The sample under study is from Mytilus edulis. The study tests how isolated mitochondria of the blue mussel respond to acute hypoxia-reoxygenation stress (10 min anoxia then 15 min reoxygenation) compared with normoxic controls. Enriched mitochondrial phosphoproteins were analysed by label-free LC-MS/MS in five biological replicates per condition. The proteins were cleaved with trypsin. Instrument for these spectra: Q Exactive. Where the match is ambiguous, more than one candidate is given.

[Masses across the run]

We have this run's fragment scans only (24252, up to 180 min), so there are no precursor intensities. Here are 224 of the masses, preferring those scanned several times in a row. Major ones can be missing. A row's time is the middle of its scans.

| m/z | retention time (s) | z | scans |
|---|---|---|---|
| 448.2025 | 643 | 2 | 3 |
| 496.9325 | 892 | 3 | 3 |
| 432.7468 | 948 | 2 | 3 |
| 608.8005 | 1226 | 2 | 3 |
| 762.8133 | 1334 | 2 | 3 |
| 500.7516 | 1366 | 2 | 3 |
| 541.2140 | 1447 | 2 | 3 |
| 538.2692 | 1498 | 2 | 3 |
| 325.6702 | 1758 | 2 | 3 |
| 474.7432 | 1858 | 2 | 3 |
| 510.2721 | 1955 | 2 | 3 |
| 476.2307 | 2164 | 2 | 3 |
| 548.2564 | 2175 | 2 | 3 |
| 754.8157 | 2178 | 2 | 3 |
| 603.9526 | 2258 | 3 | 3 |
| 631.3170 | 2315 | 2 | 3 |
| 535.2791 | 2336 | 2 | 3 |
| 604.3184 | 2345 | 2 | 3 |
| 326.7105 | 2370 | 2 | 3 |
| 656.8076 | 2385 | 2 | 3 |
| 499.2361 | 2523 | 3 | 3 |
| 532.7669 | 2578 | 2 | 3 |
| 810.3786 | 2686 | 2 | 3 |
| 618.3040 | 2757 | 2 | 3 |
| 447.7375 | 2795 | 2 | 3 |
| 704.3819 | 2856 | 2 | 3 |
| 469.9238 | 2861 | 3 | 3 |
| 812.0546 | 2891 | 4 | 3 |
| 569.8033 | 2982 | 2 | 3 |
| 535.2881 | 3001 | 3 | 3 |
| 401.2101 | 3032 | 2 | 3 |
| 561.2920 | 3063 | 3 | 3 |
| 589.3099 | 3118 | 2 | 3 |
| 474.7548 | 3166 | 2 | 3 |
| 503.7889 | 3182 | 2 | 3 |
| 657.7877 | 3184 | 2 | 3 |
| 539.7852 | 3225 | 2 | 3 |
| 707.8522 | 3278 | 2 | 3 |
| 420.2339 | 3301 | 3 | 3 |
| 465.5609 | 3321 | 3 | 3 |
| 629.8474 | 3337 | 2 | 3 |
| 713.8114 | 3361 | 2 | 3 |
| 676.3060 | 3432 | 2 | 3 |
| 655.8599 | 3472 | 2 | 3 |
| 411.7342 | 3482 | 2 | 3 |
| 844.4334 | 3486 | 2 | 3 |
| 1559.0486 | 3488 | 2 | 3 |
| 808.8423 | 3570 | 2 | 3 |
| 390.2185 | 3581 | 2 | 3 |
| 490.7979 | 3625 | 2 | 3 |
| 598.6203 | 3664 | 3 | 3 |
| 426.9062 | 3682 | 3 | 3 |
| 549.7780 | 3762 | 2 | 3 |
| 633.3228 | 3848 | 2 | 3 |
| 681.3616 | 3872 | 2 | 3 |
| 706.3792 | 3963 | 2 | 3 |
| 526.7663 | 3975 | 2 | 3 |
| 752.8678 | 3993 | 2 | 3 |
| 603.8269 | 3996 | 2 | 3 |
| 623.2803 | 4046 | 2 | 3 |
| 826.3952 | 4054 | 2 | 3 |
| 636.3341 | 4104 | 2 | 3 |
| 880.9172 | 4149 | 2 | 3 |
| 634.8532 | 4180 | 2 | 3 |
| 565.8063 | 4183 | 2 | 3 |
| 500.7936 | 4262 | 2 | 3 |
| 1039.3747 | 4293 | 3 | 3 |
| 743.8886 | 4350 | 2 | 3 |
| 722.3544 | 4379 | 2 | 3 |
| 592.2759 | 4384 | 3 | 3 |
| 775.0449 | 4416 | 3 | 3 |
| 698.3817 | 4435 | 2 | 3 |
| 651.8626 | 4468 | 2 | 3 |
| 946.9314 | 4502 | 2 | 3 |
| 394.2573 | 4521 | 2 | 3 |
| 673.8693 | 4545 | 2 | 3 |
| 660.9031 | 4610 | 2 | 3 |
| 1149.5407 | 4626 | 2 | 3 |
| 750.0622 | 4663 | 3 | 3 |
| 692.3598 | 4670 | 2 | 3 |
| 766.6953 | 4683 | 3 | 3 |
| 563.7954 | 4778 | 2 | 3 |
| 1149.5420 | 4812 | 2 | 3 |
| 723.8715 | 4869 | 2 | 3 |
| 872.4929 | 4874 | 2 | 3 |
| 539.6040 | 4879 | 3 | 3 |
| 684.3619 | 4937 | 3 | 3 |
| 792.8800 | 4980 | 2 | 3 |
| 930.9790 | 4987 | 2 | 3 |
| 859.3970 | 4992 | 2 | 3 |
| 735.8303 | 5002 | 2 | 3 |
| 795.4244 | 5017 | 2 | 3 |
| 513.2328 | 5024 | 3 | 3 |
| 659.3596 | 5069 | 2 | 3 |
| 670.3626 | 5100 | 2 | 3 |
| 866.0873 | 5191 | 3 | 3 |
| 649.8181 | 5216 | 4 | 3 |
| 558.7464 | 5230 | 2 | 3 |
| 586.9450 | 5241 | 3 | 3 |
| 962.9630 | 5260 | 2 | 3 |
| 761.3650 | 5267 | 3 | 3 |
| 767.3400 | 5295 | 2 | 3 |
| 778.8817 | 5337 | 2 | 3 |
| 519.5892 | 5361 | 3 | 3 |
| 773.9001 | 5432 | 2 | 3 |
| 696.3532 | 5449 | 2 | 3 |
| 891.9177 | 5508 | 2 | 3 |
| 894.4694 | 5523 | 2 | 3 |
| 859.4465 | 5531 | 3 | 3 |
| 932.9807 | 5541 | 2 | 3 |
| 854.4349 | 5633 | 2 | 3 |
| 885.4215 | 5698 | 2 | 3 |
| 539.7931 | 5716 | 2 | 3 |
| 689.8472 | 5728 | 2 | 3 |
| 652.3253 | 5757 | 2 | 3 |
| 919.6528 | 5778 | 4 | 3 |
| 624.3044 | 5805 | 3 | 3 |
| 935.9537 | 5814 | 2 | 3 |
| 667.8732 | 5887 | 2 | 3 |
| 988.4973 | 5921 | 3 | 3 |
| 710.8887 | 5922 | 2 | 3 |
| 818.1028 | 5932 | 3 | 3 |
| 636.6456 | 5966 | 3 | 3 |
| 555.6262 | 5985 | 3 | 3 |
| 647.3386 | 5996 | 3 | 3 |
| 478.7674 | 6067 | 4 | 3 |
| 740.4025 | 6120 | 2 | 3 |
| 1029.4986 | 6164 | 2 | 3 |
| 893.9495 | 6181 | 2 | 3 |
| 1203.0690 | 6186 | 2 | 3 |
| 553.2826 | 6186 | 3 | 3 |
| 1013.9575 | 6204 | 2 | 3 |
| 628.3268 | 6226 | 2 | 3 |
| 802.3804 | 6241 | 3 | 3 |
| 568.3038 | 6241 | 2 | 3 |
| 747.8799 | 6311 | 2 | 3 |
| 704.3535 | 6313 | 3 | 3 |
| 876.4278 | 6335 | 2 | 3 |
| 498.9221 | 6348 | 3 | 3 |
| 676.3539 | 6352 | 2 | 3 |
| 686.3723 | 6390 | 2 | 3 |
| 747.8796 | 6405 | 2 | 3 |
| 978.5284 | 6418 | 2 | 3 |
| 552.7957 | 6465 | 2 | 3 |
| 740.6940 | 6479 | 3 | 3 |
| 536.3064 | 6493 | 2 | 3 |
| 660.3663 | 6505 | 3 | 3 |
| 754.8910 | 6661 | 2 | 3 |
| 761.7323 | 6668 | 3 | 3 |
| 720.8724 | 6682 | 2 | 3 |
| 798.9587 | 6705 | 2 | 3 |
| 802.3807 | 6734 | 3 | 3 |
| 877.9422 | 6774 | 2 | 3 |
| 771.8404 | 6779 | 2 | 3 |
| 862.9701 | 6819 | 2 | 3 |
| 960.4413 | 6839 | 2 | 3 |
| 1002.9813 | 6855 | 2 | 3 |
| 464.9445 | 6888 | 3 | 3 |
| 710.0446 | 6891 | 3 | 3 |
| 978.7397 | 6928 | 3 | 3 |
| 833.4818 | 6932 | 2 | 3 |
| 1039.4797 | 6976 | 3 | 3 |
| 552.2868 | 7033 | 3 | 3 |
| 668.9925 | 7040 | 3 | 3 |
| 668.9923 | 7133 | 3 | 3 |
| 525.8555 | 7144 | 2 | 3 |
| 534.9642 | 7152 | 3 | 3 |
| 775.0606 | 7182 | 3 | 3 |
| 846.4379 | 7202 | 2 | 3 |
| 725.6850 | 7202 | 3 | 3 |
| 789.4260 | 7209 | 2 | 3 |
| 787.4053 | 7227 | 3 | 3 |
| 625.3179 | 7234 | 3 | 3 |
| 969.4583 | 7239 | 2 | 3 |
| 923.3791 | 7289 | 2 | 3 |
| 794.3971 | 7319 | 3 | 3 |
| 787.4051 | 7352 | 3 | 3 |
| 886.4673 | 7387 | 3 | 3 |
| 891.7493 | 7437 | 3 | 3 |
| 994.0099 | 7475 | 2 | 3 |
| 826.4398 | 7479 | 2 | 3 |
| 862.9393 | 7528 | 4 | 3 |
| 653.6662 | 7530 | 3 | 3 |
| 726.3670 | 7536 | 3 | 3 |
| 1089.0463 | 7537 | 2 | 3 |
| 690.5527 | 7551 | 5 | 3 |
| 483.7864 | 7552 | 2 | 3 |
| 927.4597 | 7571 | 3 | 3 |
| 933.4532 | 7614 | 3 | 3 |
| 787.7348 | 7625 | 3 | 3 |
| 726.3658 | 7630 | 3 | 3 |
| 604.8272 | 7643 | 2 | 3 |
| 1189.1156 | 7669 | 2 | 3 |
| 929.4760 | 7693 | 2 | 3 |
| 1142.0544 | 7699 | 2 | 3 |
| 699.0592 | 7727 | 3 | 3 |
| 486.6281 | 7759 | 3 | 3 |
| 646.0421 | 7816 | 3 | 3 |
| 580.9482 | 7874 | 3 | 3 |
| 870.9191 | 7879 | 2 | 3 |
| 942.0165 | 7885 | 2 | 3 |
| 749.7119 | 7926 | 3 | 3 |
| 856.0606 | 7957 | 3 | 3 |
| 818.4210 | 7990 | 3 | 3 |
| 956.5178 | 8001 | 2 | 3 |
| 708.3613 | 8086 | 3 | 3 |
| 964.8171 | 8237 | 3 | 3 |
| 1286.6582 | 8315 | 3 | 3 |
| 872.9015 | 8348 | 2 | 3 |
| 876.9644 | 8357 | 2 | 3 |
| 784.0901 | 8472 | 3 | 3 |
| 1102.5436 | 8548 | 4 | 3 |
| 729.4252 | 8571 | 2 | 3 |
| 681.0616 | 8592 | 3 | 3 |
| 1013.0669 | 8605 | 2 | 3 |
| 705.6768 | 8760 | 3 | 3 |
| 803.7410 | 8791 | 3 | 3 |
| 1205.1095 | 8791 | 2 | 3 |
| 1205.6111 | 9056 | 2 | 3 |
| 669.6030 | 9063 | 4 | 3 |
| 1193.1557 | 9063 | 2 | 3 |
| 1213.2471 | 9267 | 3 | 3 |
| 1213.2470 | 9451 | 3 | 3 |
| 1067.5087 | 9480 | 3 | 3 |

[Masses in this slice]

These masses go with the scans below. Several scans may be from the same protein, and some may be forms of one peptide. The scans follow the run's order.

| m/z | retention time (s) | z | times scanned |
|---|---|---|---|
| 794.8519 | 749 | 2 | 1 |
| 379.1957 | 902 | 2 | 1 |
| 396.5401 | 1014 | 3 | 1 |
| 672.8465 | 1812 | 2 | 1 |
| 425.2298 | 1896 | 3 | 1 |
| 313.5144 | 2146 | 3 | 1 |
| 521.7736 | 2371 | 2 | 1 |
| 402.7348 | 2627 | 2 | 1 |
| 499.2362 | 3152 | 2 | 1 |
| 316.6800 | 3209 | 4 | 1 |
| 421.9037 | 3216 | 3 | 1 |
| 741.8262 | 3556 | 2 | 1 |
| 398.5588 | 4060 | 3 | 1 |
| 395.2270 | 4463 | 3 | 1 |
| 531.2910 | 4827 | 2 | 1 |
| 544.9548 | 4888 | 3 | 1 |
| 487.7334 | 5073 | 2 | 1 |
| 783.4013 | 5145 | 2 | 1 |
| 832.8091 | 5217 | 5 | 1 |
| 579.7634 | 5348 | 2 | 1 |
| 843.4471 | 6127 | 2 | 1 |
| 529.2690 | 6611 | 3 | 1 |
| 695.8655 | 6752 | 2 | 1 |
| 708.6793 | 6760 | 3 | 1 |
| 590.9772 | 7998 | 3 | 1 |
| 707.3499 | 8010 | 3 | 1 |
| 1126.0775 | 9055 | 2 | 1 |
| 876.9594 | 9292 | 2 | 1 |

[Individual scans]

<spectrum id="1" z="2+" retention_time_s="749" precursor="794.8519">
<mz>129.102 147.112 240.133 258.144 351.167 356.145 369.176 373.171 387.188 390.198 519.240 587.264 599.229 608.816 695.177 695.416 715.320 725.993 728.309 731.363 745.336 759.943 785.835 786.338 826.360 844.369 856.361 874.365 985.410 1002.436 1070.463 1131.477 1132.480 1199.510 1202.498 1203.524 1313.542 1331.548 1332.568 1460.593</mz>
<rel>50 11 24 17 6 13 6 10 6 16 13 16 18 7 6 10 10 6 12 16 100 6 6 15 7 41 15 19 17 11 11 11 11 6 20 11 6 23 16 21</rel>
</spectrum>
Best candidate: KEEAEQEPEENEK - 0.99
Source protein: AQP4 (MEDL_45164, A0A8S3TG22)
Assigned peaks: 129.102 is y1-H2O, 147.112 is y1, 240.133 is b2-H2O, 258.144 is b2, 356.145 is int(EPE), 369.176 is b3-H2O, 373.171 is y6++, 387.188 is b3, 390.198 is y3, 519.240 is y4, 587.264 is b5, 599.229 is int(PEENE), 715.320 is b6, 728.309 is y6-NH3, 745.336 is y6, 785.835 is precursor-H2O++, 786.338 is precursor-NH3++, 826.360 is b7-H2O, 844.369 is b7, 856.361 is y7-H2O, 874.365 is y7, 985.410 is y8-NH3, 1002.436 is y8, 1070.463 is b9, 1131.477 is y9, 1132.480 is y9 iso1, 1199.510 is b10, 1202.498 is y10, 1313.542 is b11, 1331.548 is y11, 1460.593 is y12

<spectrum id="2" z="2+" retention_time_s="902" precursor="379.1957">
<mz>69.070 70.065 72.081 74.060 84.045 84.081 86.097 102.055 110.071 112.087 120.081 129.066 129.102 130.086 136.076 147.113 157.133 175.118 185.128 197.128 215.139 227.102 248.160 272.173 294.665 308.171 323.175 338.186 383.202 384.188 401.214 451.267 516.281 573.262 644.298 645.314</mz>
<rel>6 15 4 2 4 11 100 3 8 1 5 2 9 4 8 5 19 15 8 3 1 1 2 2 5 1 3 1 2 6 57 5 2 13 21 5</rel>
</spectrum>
Best candidate: IAGDPER - 0.95
Source protein: COL6A (MEDL_55985, A0A8S3UND7)
Assigned peaks: 70.065 is imm(P), 84.045 is imm(E-H2O), 86.097 is imm(L/I), 102.055 is imm(E), 112.087 is imm(R-NH3), 129.066 is int(AG), 157.133 is a2, 175.118 is y1, 185.128 is b2, 227.102 is int(PE), 383.202 is y3-H2O, 384.188 is y3-NH3, 401.214 is y3, 573.262 is y5, 644.298 is y6

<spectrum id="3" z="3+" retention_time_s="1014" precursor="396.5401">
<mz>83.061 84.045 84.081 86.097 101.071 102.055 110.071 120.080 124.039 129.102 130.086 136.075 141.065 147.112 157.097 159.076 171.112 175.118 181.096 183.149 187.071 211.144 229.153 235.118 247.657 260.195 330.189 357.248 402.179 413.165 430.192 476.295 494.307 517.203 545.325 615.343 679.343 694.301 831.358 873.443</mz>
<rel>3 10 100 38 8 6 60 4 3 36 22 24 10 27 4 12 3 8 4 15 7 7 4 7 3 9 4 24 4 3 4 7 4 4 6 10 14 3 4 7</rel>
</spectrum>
Best candidate: KGEDTYHPLK - 0.99
Source protein: DNAJA2 (MEDL_25368, A0A8S3RRR5)
Assigned peaks: 84.045 is imm(E-H2O), 84.081 is imm(K-NH3), 86.097 is imm(L/I), 102.055 is imm(E), 110.071 is imm(H), 129.102 is y1-H2O, 130.086 is y1-NH3, 136.075 is imm(Y), 147.112 is y1, 159.076 is int(GE-CO), 183.149 is int(PL-CO), 187.071 is int(GE), 211.144 is int(PL), 235.118 is int(HP), 247.657 is y4++, 260.195 is y2, 357.248 is y3, 413.165 is b4-NH3, 430.192 is b4, 476.295 is y4-H2O, 494.307 is y4, 517.203 is int(DTYH), 694.301 is b6, 831.358 is b7, 873.443 is y7

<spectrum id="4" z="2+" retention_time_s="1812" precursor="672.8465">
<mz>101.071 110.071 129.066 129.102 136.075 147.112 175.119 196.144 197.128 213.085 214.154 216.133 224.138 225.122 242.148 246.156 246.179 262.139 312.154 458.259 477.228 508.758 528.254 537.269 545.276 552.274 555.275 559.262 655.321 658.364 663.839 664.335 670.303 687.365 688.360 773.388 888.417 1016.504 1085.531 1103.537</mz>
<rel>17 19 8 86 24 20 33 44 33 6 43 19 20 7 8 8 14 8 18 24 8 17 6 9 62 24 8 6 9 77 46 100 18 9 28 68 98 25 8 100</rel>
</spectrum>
Best candidate: QLSKDDIGNQAR - 0.99
Source protein: BAX (MEDL_7787, A0A8S3Q714)
Assigned peaks: 101.071 is a1, 175.119 is y1, 214.154 is a2, 216.133 is int(SK), 224.138 is b2-H2O, 225.122 is b2-NH3, 242.148 is b2, 246.156 is y2, 312.154 is b3-NH3, 508.758 is y9++, 528.254 is y5-NH3, 545.276 is y5, 552.274 is y10++, 555.275 is b5-NH3, 658.364 is y6, 663.839 is precursor-H2O++, 664.335 is precursor-NH3++, 670.303 is b6-NH3, 773.388 is y7, 888.417 is y8, 1016.504 is y9, 1085.531 is y10-H2O, 1103.537 is y10

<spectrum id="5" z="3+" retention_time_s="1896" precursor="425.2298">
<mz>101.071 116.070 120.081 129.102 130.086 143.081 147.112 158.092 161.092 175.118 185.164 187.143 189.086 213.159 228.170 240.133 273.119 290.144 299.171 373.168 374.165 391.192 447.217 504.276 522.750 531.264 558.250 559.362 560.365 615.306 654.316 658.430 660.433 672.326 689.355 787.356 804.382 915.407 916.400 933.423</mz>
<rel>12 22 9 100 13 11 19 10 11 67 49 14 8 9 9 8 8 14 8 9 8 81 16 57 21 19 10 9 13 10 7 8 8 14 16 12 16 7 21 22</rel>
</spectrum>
Best candidate: LVKEDGQLTDR - 0.99
Source protein: Dystroglycan 1 (MEDL_35925, A0A8S3T149)
Assigned peaks: 101.071 is imm(Q), 158.092 is y1-NH3, 175.118 is y1, 185.164 is a2, 213.159 is b2, 228.170 is int(VK), 273.119 is y2-NH3, 290.144 is y2, 299.171 is int(GQL), 373.168 is int(KED), 374.165 is y3-NH3, 391.192 is y3, 504.276 is y4, 522.750 is y9-NH3++, 531.264 is y9++, 615.306 is y5-NH3, 672.326 is y6-NH3, 689.355 is y6, 787.356 is y7-NH3, 804.382 is y7, 915.407 is y8-H2O, 916.400 is y8-NH3, 933.423 is y8

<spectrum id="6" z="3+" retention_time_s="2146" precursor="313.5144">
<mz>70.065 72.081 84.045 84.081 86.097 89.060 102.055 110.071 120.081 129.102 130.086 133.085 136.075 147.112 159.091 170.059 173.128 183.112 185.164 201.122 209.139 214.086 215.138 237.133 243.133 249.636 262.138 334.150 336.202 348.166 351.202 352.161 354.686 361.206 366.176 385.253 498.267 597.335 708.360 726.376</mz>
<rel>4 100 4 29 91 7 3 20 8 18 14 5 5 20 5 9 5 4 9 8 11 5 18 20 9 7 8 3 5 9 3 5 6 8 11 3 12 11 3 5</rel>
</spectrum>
Best candidate: VLEVHVDK - 0.99
Source protein: DNAJA2 (MEDL_25368, A0A8S3RRR5)
Assigned peaks: 72.081 is imm(V), 84.045 is imm(E-H2O), 84.081 is imm(K-NH3), 86.097 is imm(L/I), 102.055 is imm(E), 110.071 is imm(H), 129.102 is y1-H2O, 130.086 is y1-NH3, 147.112 is y1, 185.164 is a2, 209.139 is int(VH-CO), 215.138 is int(LE-CO), 237.133 is int(VH), 243.133 is int(LE), 249.636 is y4++, 262.138 is y2, 336.202 is int(VHV), 348.166 is int(EVH-H2O), 352.161 is int(HVD), 354.686 is y6-H2O++, 361.206 is y3, 366.176 is int(EVH), 498.267 is y4, 597.335 is y5, 708.360 is y6-H2O, 726.376 is y6

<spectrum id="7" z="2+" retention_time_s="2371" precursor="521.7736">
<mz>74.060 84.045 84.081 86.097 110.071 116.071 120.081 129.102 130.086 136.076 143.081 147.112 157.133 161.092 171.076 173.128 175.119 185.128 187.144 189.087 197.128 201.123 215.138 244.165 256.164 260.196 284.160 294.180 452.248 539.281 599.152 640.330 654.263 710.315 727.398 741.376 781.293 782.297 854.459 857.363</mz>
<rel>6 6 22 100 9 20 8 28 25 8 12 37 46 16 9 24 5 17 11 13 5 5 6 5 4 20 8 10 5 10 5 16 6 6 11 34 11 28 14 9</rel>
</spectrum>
Best candidate: TVDPGEVTPK - 0.90
Source protein: ALS2 (MEDL_54296, A0A8S3UIG8)
Assigned peaks: 74.060 is a1, 84.045 is imm(E-H2O), 84.081 is imm(K-NH3), 129.102 is y1-H2O, 130.086 is y1-NH3, 147.112 is y1, 173.128 is a2, 201.123 is b2, 244.165 is y2, 727.398 is y7

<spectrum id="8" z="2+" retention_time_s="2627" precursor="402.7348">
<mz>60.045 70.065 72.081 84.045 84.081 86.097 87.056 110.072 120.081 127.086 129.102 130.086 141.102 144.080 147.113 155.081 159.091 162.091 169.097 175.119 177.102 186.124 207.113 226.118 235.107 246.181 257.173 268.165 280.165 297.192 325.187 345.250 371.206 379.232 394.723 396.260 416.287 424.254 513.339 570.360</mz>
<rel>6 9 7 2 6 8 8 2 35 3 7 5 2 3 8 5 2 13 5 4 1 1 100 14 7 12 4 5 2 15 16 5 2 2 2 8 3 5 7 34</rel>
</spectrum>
Best candidate: SFGPAVVK - 0.99
Source protein: AQP4 (MEDL_45164, A0A8S3TG22)
Assigned peaks: 60.045 is a1, 70.065 is imm(P), 72.081 is imm(V), 84.081 is imm(K-NH3), 120.081 is imm(F), 127.086 is int(GP-CO), 129.102 is y1-H2O, 130.086 is y1-NH3, 141.102 is int(PA-CO), 147.113 is y1, 155.081 is int(GP), 169.097 is int(PA), 207.113 is a2, 226.118 is int(GPA), 235.107 is b2, 246.181 is y2, 257.173 is y5++, 268.165 is int(PAV), 325.187 is int(GPAV), 345.250 is y3, 416.287 is y4, 513.339 is y5, 570.360 is y6

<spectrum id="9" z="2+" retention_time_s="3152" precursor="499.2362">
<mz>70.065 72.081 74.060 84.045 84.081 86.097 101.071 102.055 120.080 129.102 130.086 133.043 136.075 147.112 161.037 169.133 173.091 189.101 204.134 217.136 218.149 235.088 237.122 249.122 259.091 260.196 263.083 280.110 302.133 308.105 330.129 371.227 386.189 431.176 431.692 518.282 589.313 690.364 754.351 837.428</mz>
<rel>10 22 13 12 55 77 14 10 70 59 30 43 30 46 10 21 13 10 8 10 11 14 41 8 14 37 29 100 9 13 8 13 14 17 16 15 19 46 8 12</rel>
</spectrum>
Best candidate: C(+57.02)FTAEELK - 0.99
Source protein: GPAT3_4 (MEDL_2351, A0A8S3PYT2)
Assigned peaks: 74.060 is imm(T), 84.045 is imm(E-H2O), 84.081 is imm(K-NH3), 86.097 is imm(L/I), 102.055 is imm(E), 120.080 is imm(F), 129.102 is y1-H2O, 130.086 is y1-NH3, 133.043 is a1, 147.112 is y1, 173.091 is int(TA), 249.122 is int(FT), 259.091 is int(EE), 260.196 is y2, 280.110 is a2, 302.133 is int(TAE), 308.105 is b2, 330.129 is int(AEE), 371.227 is y3-H2O, 431.176 is int(TAEE), 518.282 is y4, 589.313 is y5, 690.364 is y6, 837.428 is y7

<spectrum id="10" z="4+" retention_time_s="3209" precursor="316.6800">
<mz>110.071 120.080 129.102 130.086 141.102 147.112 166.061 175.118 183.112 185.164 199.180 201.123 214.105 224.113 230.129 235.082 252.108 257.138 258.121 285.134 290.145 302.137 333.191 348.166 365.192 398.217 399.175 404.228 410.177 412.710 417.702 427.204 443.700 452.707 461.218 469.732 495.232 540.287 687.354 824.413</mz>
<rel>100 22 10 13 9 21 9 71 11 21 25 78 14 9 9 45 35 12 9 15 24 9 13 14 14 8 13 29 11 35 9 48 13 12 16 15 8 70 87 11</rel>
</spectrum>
Best candidate: VLLNHFIHDR - 0.99
Source protein: BAX (MEDL_7787, A0A8S3Q714)
Assigned peaks: 110.071 is imm(H), 120.080 is imm(F), 175.118 is y1, 185.164 is a2, 214.105 is y3++, 224.113 is int(NH-CO), 252.108 is int(NH), 257.138 is int(HF-CO), 285.134 is int(HF), 290.145 is y2, 365.192 is int(LNH), 398.217 is int(HFI), 399.175 is int(NHF), 410.177 is y3-NH3, 412.710 is y6++, 427.204 is y3, 461.218 is y7-NH3++, 469.732 is y7++, 540.287 is y4, 687.354 is y5, 824.413 is y6

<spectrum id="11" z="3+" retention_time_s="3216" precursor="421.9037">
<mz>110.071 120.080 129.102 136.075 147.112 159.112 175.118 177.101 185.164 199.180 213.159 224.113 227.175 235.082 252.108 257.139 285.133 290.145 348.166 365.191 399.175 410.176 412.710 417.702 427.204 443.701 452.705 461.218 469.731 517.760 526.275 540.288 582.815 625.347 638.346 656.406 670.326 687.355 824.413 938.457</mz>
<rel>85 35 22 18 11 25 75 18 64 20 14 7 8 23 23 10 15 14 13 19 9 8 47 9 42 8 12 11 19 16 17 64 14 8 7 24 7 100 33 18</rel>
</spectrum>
The same neutral mass as scan 10, at another charge and at about the same time. The peaks in common include scan 10's y1, y2, y3, y4, y5, y6, y6++ and y7++.
Best candidate: VLLNHFIHDR - 0.99
Source protein: BAX (MEDL_7787, A0A8S3Q714)
Assigned peaks: 110.071 is imm(H), 120.080 is imm(F), 175.118 is y1, 185.164 is a2, 199.180 is int(LL-CO), 213.159 is b2, 224.113 is int(NH-CO), 227.175 is int(LL), 252.108 is int(NH), 257.139 is int(HF-CO), 285.133 is int(HF), 290.145 is y2, 365.191 is int(LNH), 399.175 is int(NHF), 410.176 is y3-NH3, 412.710 is y6++, 427.204 is y3, 461.218 is y7-NH3++, 469.731 is y7++, 517.760 is y8-NH3++, 526.275 is y8++, 540.288 is y4, 582.815 is y9++, 670.326 is y5-NH3, 687.355 is y5, 824.413 is y6, 938.457 is y7

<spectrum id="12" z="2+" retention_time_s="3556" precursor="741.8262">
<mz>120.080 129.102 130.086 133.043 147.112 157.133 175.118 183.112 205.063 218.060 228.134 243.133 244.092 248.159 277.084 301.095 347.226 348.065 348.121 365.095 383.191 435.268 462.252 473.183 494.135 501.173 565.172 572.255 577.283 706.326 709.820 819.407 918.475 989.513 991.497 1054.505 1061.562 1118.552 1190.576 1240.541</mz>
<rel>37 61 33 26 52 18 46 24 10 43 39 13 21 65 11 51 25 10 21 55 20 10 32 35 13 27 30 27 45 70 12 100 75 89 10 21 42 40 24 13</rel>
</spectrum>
Best candidate: C(+57.02)GM(+15.99)EAVIEDDVTK - 0.99
Source protein: GPAT3_4 (MEDL_2351, A0A8S3PYT2)
Assigned peaks: 129.102 is y1-H2O, 130.086 is y1-NH3, 133.043 is a1, 147.112 is y1, 205.063 is int(GM(+15.99)), 218.060 is b2, 243.133 is int(IE), 248.159 is y2, 277.084 is int(M(+15.99)E), 301.095 is b3-CH4SO, 347.226 is y3, 348.121 is int(M(+15.99)EA), 365.095 is b3, 462.252 is y4, 473.183 is int(IEDD), 494.135 is b4, 501.173 is b5-CH4SO, 565.172 is b5, 577.283 is y5, 706.326 is y6, 819.407 is y7, 918.475 is y8, 989.513 is y9, 1118.552 is y10

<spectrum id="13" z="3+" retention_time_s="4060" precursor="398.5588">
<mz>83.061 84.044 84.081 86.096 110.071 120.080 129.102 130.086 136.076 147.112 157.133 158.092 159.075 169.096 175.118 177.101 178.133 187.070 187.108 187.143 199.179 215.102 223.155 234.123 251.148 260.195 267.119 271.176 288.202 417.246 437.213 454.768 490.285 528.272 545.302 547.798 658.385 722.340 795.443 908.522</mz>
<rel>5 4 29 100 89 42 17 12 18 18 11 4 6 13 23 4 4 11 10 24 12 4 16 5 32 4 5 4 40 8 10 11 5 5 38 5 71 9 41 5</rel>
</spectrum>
Best candidate: VDALHLQEIR - 0.99
Source protein: Uncharacterized protein (MEDL_63253, A0A8S3V2G7)
Assigned peaks: 84.044 is imm(E-H2O), 86.096 is imm(L/I), 110.071 is imm(H), 158.092 is y1-NH3, 159.075 is int(DA-CO), 175.118 is y1, 187.070 is int(DA), 187.108 is a2, 215.102 is b2, 223.155 is int(LH-CO), 251.148 is int(LH), 271.176 is y2-NH3, 288.202 is y2, 417.246 is y3, 437.213 is int(DALH), 454.768 is y7++, 490.285 is y8++, 528.272 is y4-NH3, 545.302 is y4, 547.798 is y9++, 658.385 is y5, 795.443 is y6, 908.522 is y7

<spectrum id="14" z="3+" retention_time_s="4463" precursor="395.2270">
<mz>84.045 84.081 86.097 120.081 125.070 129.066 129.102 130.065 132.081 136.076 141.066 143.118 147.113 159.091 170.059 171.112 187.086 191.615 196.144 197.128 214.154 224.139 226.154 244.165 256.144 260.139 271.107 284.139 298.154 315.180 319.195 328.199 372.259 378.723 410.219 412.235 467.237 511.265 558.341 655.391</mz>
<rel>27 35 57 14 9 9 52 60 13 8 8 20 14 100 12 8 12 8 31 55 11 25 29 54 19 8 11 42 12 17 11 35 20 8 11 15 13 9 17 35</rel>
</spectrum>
Best candidate: QLWTPWKPK - 0.99
Source protein: Phospholipid scramblase (MEDL_27430, A0A8S3S5J4)
Assigned peaks: 84.045 is imm(Q-NH3), 84.081 is imm(K-NH3), 86.097 is imm(L/I), 129.102 is y1-H2O, 147.113 is y1, 159.091 is imm(W), 214.154 is a2, 224.139 is b2-H2O, 226.154 is y2-H2O, 244.165 is y2, 256.144 is int(PW-CO), 284.139 is int(PW), 315.180 is int(WK), 328.199 is y5++, 372.259 is y3, 378.723 is y6++, 410.219 is b3-H2O, 412.235 is int(PWK), 511.265 is b4-H2O, 558.341 is y4, 655.391 is y5

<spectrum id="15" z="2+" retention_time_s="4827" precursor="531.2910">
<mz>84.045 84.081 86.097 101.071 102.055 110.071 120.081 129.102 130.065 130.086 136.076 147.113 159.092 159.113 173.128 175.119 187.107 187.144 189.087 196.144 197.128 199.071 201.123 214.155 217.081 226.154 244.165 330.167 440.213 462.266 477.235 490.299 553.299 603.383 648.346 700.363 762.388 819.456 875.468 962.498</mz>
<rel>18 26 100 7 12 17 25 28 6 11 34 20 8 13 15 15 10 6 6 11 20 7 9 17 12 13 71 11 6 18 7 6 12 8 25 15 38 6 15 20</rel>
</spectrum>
Best candidate: VSLNWSSIR - 0.99
Source protein: ALS2 (MEDL_54296, A0A8S3UIG8)
Assigned peaks: 86.097 is imm(L/I), 159.092 is imm(W), 159.113 is a2, 175.119 is y1, 187.107 is b2, 462.266 is y4, 648.346 is y5, 762.388 is y6, 875.468 is y7, 962.498 is y8

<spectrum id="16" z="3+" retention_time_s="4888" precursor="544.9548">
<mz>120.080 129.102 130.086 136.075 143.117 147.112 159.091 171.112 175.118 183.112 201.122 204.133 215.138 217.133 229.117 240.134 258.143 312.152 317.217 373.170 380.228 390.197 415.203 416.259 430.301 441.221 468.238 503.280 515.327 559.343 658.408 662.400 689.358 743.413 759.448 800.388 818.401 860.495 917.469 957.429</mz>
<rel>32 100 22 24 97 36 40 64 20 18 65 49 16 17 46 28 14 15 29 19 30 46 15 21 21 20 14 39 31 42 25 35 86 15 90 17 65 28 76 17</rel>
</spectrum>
Best candidate: EKLDKDDMVELLGK - 0.99
Source protein: AFG3 (MEDL_41289, A0A8S3TCP5)
Assigned peaks: 129.102 is y1-H2O, 130.086 is y1-NH3, 147.112 is y1, 204.133 is y2, 240.134 is b2-H2O, 258.143 is b2, 317.217 is y3, 430.301 is y4, 468.238 is b4-H2O, 559.343 is y5, 658.408 is y6, 957.429 is b8-H2O

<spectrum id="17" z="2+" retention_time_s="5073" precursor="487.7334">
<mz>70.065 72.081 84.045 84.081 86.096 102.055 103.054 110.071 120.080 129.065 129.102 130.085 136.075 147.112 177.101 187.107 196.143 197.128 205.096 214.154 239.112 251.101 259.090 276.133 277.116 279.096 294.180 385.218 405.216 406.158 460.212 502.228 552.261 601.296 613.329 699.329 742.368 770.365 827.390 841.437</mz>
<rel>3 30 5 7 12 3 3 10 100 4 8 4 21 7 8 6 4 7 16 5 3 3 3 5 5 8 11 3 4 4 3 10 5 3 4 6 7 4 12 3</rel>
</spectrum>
Best candidate: FGAFEEFK - 0.99
Source protein: Citrate transport protein (MEDL_48288, A0A8S3TWG4)
Assigned peaks: 84.045 is imm(E-H2O), 84.081 is imm(K-NH3), 102.055 is imm(E), 120.080 is imm(F), 129.065 is int(GA), 129.102 is y1-H2O, 130.085 is y1-NH3, 147.112 is y1, 177.101 is a2, 205.096 is b2, 259.090 is int(EE), 276.133 is b3, 277.116 is int(FE), 294.180 is y2, 406.158 is int(FEE), 552.261 is y4, 699.329 is y5, 770.365 is y6, 827.390 is y7

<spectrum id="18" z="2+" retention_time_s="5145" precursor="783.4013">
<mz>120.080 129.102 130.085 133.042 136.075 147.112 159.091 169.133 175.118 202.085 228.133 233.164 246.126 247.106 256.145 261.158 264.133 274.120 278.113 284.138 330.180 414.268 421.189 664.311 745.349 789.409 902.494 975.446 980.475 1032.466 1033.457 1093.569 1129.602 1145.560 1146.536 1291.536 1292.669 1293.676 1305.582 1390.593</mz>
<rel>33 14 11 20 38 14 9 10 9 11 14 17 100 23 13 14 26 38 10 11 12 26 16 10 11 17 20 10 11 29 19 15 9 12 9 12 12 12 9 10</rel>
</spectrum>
Best candidate: C(+57.02)IYNLLNSSSPAVK - 0.90
Source protein: Coatomer subunit beta (MEDL_36362, A0A8S3SQH0)
Assigned peaks: 129.102 is y1-H2O, 130.085 is y1-NH3, 133.042 is a1, 136.075 is imm(Y), 147.112 is y1, 228.133 is int(NL), 246.126 is a2, 274.120 is b2, 278.113 is int(YN), 414.268 is y4, 664.311 is b5, 789.409 is y8, 902.494 is y9, 1129.602 is y11, 1292.669 is y12, 1293.676 is y12 iso1

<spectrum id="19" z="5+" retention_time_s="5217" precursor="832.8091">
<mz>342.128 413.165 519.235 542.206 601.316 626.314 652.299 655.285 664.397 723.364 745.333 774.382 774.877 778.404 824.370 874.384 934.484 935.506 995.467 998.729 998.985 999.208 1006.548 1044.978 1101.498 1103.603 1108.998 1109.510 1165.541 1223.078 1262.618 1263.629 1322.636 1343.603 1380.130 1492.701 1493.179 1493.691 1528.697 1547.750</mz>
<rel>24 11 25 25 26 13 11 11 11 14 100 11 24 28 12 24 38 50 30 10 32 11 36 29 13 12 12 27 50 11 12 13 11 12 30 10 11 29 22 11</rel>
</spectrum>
Best candidate: APPSSPEKPLVAPEDAEIIEIEEKKEEAEQEPEENEK via the M+2 peak - 0.40; or APPSSPEKPLVAPEDAEIIEIEEKKEEAEQ(+0.98)EPEENEK via the M+1 peak - 0.20; or something else - 0.40
The 1 Da shift has two readings: isotope or deamidation.
Source protein: AQP4 (MEDL_45164, A0A8S3TG22), if the peptide is right
Assigned peaks, taking the likeliest candidate: 342.128 is int(PED), 413.165 is int(APED), 519.235 is y4, 542.206 is int(PEDAE), 626.314 is int(PSSPEK), 664.397 is int(PEKPLV), 745.333 is y6, 874.384 is y7, 995.467 is y25+++, 1103.603 is b11, 1108.998 is y18++, 1165.541 is y19++, 1492.701 is y25++

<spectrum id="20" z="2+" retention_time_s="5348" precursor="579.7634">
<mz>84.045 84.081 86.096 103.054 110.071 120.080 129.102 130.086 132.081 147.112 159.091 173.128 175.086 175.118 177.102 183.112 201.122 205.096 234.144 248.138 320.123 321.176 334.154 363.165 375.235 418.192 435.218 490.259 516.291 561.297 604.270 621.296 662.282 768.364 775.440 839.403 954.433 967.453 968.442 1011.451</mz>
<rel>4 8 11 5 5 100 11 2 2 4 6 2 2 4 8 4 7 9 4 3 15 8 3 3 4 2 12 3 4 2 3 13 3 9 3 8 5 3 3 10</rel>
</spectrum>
Best candidate: FGDAFWNSSK - 0.99
Source protein: GPAT3_4 (MEDL_2351, A0A8S3PYT2)
Assigned peaks: 84.081 is imm(K-NH3), 120.080 is imm(F), 129.102 is y1-H2O, 130.086 is y1-NH3, 147.112 is y1, 159.091 is imm(W), 177.102 is a2, 205.096 is b2, 234.144 is y2, 320.123 is b3, 321.176 is y3, 334.154 is int(FW), 418.192 is y4-NH3, 435.218 is y4, 604.270 is y5-NH3, 621.296 is y5, 768.364 is y6, 839.403 is y7, 954.433 is y8, 1011.451 is y9

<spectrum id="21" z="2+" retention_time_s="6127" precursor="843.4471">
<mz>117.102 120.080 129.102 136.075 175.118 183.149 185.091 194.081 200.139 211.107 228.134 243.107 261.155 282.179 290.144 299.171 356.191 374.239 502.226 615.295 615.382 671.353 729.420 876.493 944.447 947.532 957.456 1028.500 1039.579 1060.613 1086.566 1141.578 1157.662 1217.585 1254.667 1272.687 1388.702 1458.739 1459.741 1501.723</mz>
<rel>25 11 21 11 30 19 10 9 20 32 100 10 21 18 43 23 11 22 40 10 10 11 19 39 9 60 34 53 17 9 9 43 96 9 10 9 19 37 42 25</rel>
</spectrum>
Best candidate: VQADDPIAFNQLINK - 0.99
Source protein: Coatomer subunit beta (MEDL_36362, A0A8S3SQH0)
Assigned peaks: 120.080 is imm(F), 129.102 is y1-H2O, 200.139 is a2, 211.107 is b2-NH3, 228.134 is b2, 243.107 is int(NQ), 261.155 is y2, 282.179 is int(PIA), 299.171 is b3, 356.191 is int(NQL), 374.239 is y3, 615.382 is y5, 671.353 is int(PIAFNQ), 729.420 is y6, 876.493 is y7, 947.532 is y8, 957.456 is b9, 1060.613 is y9, 1157.662 is y10, 1254.667 is y11-H2O, 1272.687 is y11, 1458.739 is y13, 1459.741 is y13 iso1

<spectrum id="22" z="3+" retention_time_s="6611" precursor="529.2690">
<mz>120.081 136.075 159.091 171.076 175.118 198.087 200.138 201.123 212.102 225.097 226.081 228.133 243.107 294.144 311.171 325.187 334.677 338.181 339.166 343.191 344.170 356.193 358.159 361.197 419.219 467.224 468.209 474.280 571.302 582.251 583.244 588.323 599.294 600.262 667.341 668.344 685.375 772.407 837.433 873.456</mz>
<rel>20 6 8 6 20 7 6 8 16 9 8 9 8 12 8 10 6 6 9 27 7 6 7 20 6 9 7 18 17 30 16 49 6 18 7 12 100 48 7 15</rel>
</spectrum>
Best candidate: QNLEDLTSPNLWR - 0.99
Source protein: AQP4 (MEDL_45164, A0A8S3TG22)
Assigned peaks: 159.091 is imm(W), 175.118 is y1, 200.138 is int(NL-CO), 212.102 is int(PN), 225.097 is b2-H2O, 226.081 is b2-NH3, 228.133 is int(NL), 243.107 is b2, 325.187 is int(PNL), 334.677 is y5-NH3++, 338.181 is b3-H2O, 339.166 is b3-NH3, 343.191 is y5++, 344.170 is y2-NH3, 356.193 is b3, 358.159 is int(LED), 361.197 is y2, 467.224 is b4-H2O, 468.209 is b4-NH3, 474.280 is y3, 571.302 is y4-NH3, 582.251 is b5-H2O, 588.323 is y4, 600.262 is b5, 668.344 is y5-NH3, 685.375 is y5, 772.407 is y6, 873.456 is y7

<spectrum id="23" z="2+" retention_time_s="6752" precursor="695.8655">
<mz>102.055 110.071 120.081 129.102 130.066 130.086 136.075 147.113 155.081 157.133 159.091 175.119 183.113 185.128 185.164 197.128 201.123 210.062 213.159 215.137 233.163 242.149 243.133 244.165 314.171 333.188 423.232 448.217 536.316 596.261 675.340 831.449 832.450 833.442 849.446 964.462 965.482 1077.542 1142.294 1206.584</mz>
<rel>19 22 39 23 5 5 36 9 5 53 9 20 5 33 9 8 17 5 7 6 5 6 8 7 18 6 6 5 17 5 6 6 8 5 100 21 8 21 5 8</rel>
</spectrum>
Best candidate: LAEIQTQISEMK - 0.70; or something else - 0.30
Source protein: Uncharacterized protein (MEDL_29139, A0A8S3SAF5), if the peptide is right
Assigned peaks: 102.055 is imm(E), 129.102 is y1-H2O, 130.086 is y1-NH3, 147.113 is y1, 157.133 is a2, 185.128 is b2, 314.171 is b3, 964.462 is y8, 1077.542 is y9, 1206.584 is y10

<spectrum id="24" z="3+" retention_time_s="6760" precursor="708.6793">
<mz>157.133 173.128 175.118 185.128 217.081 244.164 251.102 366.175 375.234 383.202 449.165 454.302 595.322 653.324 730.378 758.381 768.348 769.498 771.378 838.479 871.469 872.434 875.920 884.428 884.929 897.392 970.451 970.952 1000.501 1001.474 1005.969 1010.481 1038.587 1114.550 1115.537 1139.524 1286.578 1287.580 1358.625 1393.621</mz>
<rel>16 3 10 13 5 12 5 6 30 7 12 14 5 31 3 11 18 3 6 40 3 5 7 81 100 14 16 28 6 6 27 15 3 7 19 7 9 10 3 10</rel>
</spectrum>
Best candidate: IAGDPERVFELEDYDSLR - 0.99
Source protein: COL6A (MEDL_55985, A0A8S3UND7)
Assigned peaks: 157.133 is a2, 175.118 is y1, 185.128 is b2, 375.234 is y3, 383.202 is int(PER), 653.324 is y5, 758.381 is int(PERVFE), 768.348 is y6, 771.378 is y12++, 875.920 is y14-NH3++, 884.428 is y14++, 884.929 is y14++ iso1, 897.392 is y7, 970.451 is y16++, 970.952 is y16++ iso1, 1005.969 is y17++, 1010.481 is y8, 1114.550 is b10, 1139.524 is y9, 1286.578 is y10, 1287.580 is y10 iso1

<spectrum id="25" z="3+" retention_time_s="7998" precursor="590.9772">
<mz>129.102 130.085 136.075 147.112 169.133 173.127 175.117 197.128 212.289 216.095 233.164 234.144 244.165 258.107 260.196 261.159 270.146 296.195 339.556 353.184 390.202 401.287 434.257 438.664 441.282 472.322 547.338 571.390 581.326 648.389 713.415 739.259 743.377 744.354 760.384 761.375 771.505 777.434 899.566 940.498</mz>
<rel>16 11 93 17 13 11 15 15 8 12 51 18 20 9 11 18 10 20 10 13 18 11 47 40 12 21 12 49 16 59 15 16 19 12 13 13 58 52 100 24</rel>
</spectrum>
Best candidate: FIEIQEAYETLSSIK - 0.99
Source protein: DnaJ homolog subfamily C member 22 (MEDL_12270, A0A8S3QR98)
Assigned peaks: 129.102 is y1-H2O, 130.085 is y1-NH3, 136.075 is imm(Y), 147.112 is y1, 233.164 is a2, 258.107 is int(QE), 260.196 is y2, 261.159 is b2, 390.202 is b3, 434.257 is y4, 547.338 is y5, 648.389 is y6, 760.384 is b6, 777.434 is y7, 940.498 is y8

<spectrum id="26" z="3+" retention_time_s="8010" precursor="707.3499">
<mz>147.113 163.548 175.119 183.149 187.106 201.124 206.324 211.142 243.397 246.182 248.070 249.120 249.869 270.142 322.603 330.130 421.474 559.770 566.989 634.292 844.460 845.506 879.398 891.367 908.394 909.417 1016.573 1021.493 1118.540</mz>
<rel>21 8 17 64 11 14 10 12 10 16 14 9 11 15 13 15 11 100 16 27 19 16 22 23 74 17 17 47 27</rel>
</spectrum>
Best candidate: no reliable match

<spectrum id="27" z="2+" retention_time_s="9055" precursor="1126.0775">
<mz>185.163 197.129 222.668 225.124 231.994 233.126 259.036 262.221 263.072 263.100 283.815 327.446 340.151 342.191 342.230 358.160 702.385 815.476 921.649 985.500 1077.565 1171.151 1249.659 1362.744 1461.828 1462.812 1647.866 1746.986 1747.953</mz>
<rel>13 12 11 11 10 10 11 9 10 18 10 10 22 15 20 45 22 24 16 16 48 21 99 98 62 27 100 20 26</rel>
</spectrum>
Best candidate: ELDFVGEVITAFDLGKDQVR - 0.90
Source protein: COL6A (MEDL_55985, A0A8S3UND7)
Assigned peaks: 225.124 is b2-H2O, 340.151 is b3-H2O, 358.160 is b3, 702.385 is y6, 815.476 is y7, 1077.565 is y9, 1249.659 is y11, 1362.744 is y12, 1461.828 is y13, 1647.866 is y15

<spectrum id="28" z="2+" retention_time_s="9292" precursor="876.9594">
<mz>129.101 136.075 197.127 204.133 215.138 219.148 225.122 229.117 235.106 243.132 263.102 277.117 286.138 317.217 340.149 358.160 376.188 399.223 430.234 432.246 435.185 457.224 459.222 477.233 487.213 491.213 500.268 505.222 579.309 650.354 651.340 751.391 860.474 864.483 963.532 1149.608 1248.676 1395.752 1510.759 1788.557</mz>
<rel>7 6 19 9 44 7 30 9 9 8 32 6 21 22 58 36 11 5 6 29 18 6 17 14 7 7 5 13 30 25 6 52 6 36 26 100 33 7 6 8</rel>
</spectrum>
Best candidate: ELDFVGEVITAFDLGK - 0.99
Source protein: COL6A (MEDL_55985, A0A8S3UND7)
Assigned peaks: 129.101 is y1-H2O, 204.133 is y2, 215.138 is a2, 225.122 is b2-H2O, 229.117 is int(LD), 235.106 is int(DF-CO), 243.132 is b2, 263.102 is int(DF), 286.138 is int(VGE), 317.217 is y3, 340.149 is b3-H2O, 358.160 is b3, 376.188 is int(LDF), 399.223 is int(GEVI), 432.246 is y4, 435.185 is int(TAFD), 477.233 is a4, 487.213 is b4-H2O, 505.222 is b4, 579.309 is y5, 650.354 is y6, 751.391 is y7, 864.483 is y8, 963.532 is y9, 1149.608 is y11, 1248.676 is y12, 1395.752 is y13, 1510.759 is y14

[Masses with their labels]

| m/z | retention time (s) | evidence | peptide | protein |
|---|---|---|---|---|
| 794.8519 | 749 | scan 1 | KEEAEQEPEENEK | AQP4 (A0A8S3TG22) |
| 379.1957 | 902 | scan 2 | IAGDPER | COL6A (A0A8S3UND7) |
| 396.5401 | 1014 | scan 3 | KGEDTYHPLK | DNAJA2 (A0A8S3RRR5) |
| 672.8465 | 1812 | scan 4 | QLSKDDIGNQAR | BAX (A0A8S3Q714) |
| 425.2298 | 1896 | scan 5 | LVKEDGQLTDR | Dystroglycan 1 (A0A8S3T149) |
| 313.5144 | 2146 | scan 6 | VLEVHVDK | DNAJA2 (A0A8S3RRR5) |
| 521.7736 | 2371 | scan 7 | TVDPGEVTPK | ALS2 (A0A8S3UIG8) |
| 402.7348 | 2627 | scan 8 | SFGPAVVK | AQP4 (A0A8S3TG22) |
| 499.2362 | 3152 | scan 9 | C(+57.02)FTAEELK | GPAT3_4 (A0A8S3PYT2) |
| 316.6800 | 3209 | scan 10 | VLLNHFIHDR | BAX (A0A8S3Q714) |
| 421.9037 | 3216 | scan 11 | VLLNHFIHDR | BAX (A0A8S3Q714) |
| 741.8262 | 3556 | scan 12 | C(+57.02)GM(+15.99)EAVIEDDVTK | GPAT3_4 (A0A8S3PYT2) |
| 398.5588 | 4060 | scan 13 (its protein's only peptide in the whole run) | VDALHLQEIR | Uncharacterized protein (A0A8S3V2G7) (rests on one peptide) |
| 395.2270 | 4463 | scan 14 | QLWTPWKPK | Phospholipid scramblase (A0A8S3S5J4) |
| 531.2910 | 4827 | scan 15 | VSLNWSSIR | ALS2 (A0A8S3UIG8) |
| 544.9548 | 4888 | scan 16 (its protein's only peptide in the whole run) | EKLDKDDMVELLGK | AFG3 (A0A8S3TCP5) (rests on one peptide) |
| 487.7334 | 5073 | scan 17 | FGAFEEFK | Citrate transport protein (A0A8S3TWG4) |
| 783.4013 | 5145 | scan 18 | C(+57.02)IYNLLNSSSPAVK | Coatomer subunit beta (A0A8S3SQH0) |
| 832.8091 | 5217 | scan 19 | APPSSPEKPLVAPEDAEIIEIEEKKEEAEQEPEENEK via the M+2 peak (only a guess) | AQP4 (A0A8S3TG22), if the peptide is right |
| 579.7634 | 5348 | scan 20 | FGDAFWNSSK | GPAT3_4 (A0A8S3PYT2) |
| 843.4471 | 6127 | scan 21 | VQADDPIAFNQLINK | Coatomer subunit beta (A0A8S3SQH0) |
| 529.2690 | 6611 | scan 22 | QNLEDLTSPNLWR | AQP4 (A0A8S3TG22) |
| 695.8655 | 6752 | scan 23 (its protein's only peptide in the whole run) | LAEIQTQISEMK (uncertain) | Uncharacterized protein (A0A8S3SAF5), if the peptide is right (rests on one peptide) |
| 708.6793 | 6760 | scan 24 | IAGDPERVFELEDYDSLR | COL6A (A0A8S3UND7) |
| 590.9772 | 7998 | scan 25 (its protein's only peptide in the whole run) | FIEIQEAYETLSSIK | DnaJ homolog subfamily C member 22 (A0A8S3QR98) (rests on one peptide) |
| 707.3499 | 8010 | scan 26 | no label | - |
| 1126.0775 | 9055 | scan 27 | ELDFVGEVITAFDLGKDQVR | COL6A (A0A8S3UND7) |
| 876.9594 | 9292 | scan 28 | ELDFVGEVITAFDLGK | COL6A (A0A8S3UND7) |

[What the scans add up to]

- Scans 1, 8 and 22: 3 peptides of AQP4 (MEDL_45164, A0A8S3TG22). These scans cover residues 7-19, 209-216 and 286-298 of its 306 residues. Scan 19 may belong here too.
- Scans 2, 24, 27 and 28: 4 peptides of COL6A (MEDL_55985, A0A8S3UND7). These scans cover residues 174-193 and 311-328 of its 360 residues.
- Scans 3 and 6: 2 peptides of DNAJA2 (MEDL_25368, A0A8S3RRR5). These scans cover residues 115-124 and 219-226 of its 414 residues.
- Scans 4, 10 and 11: 2 peptides of BAX (MEDL_7787, A0A8S3Q714). These scans cover residues 23-44 of its 209 residues.
- Scans 7 and 15: 2 peptides of ALS2 (MEDL_54296, A0A8S3UIG8). These scans cover residues 574-583 and 1027-1035 of its 1594 residues.
- Scans 9, 12 and 20: 3 peptides of GPAT3_4 (MEDL_2351, A0A8S3PYT2). These scans cover residues 121-141 and 355-364 of its 448 residues.
- Scans 18 and 21: 2 peptides of Coatomer subunit beta (MEDL_36362, A0A8S3SQH0). These scans cover residues 273-286 and 687-701 of its 981 residues.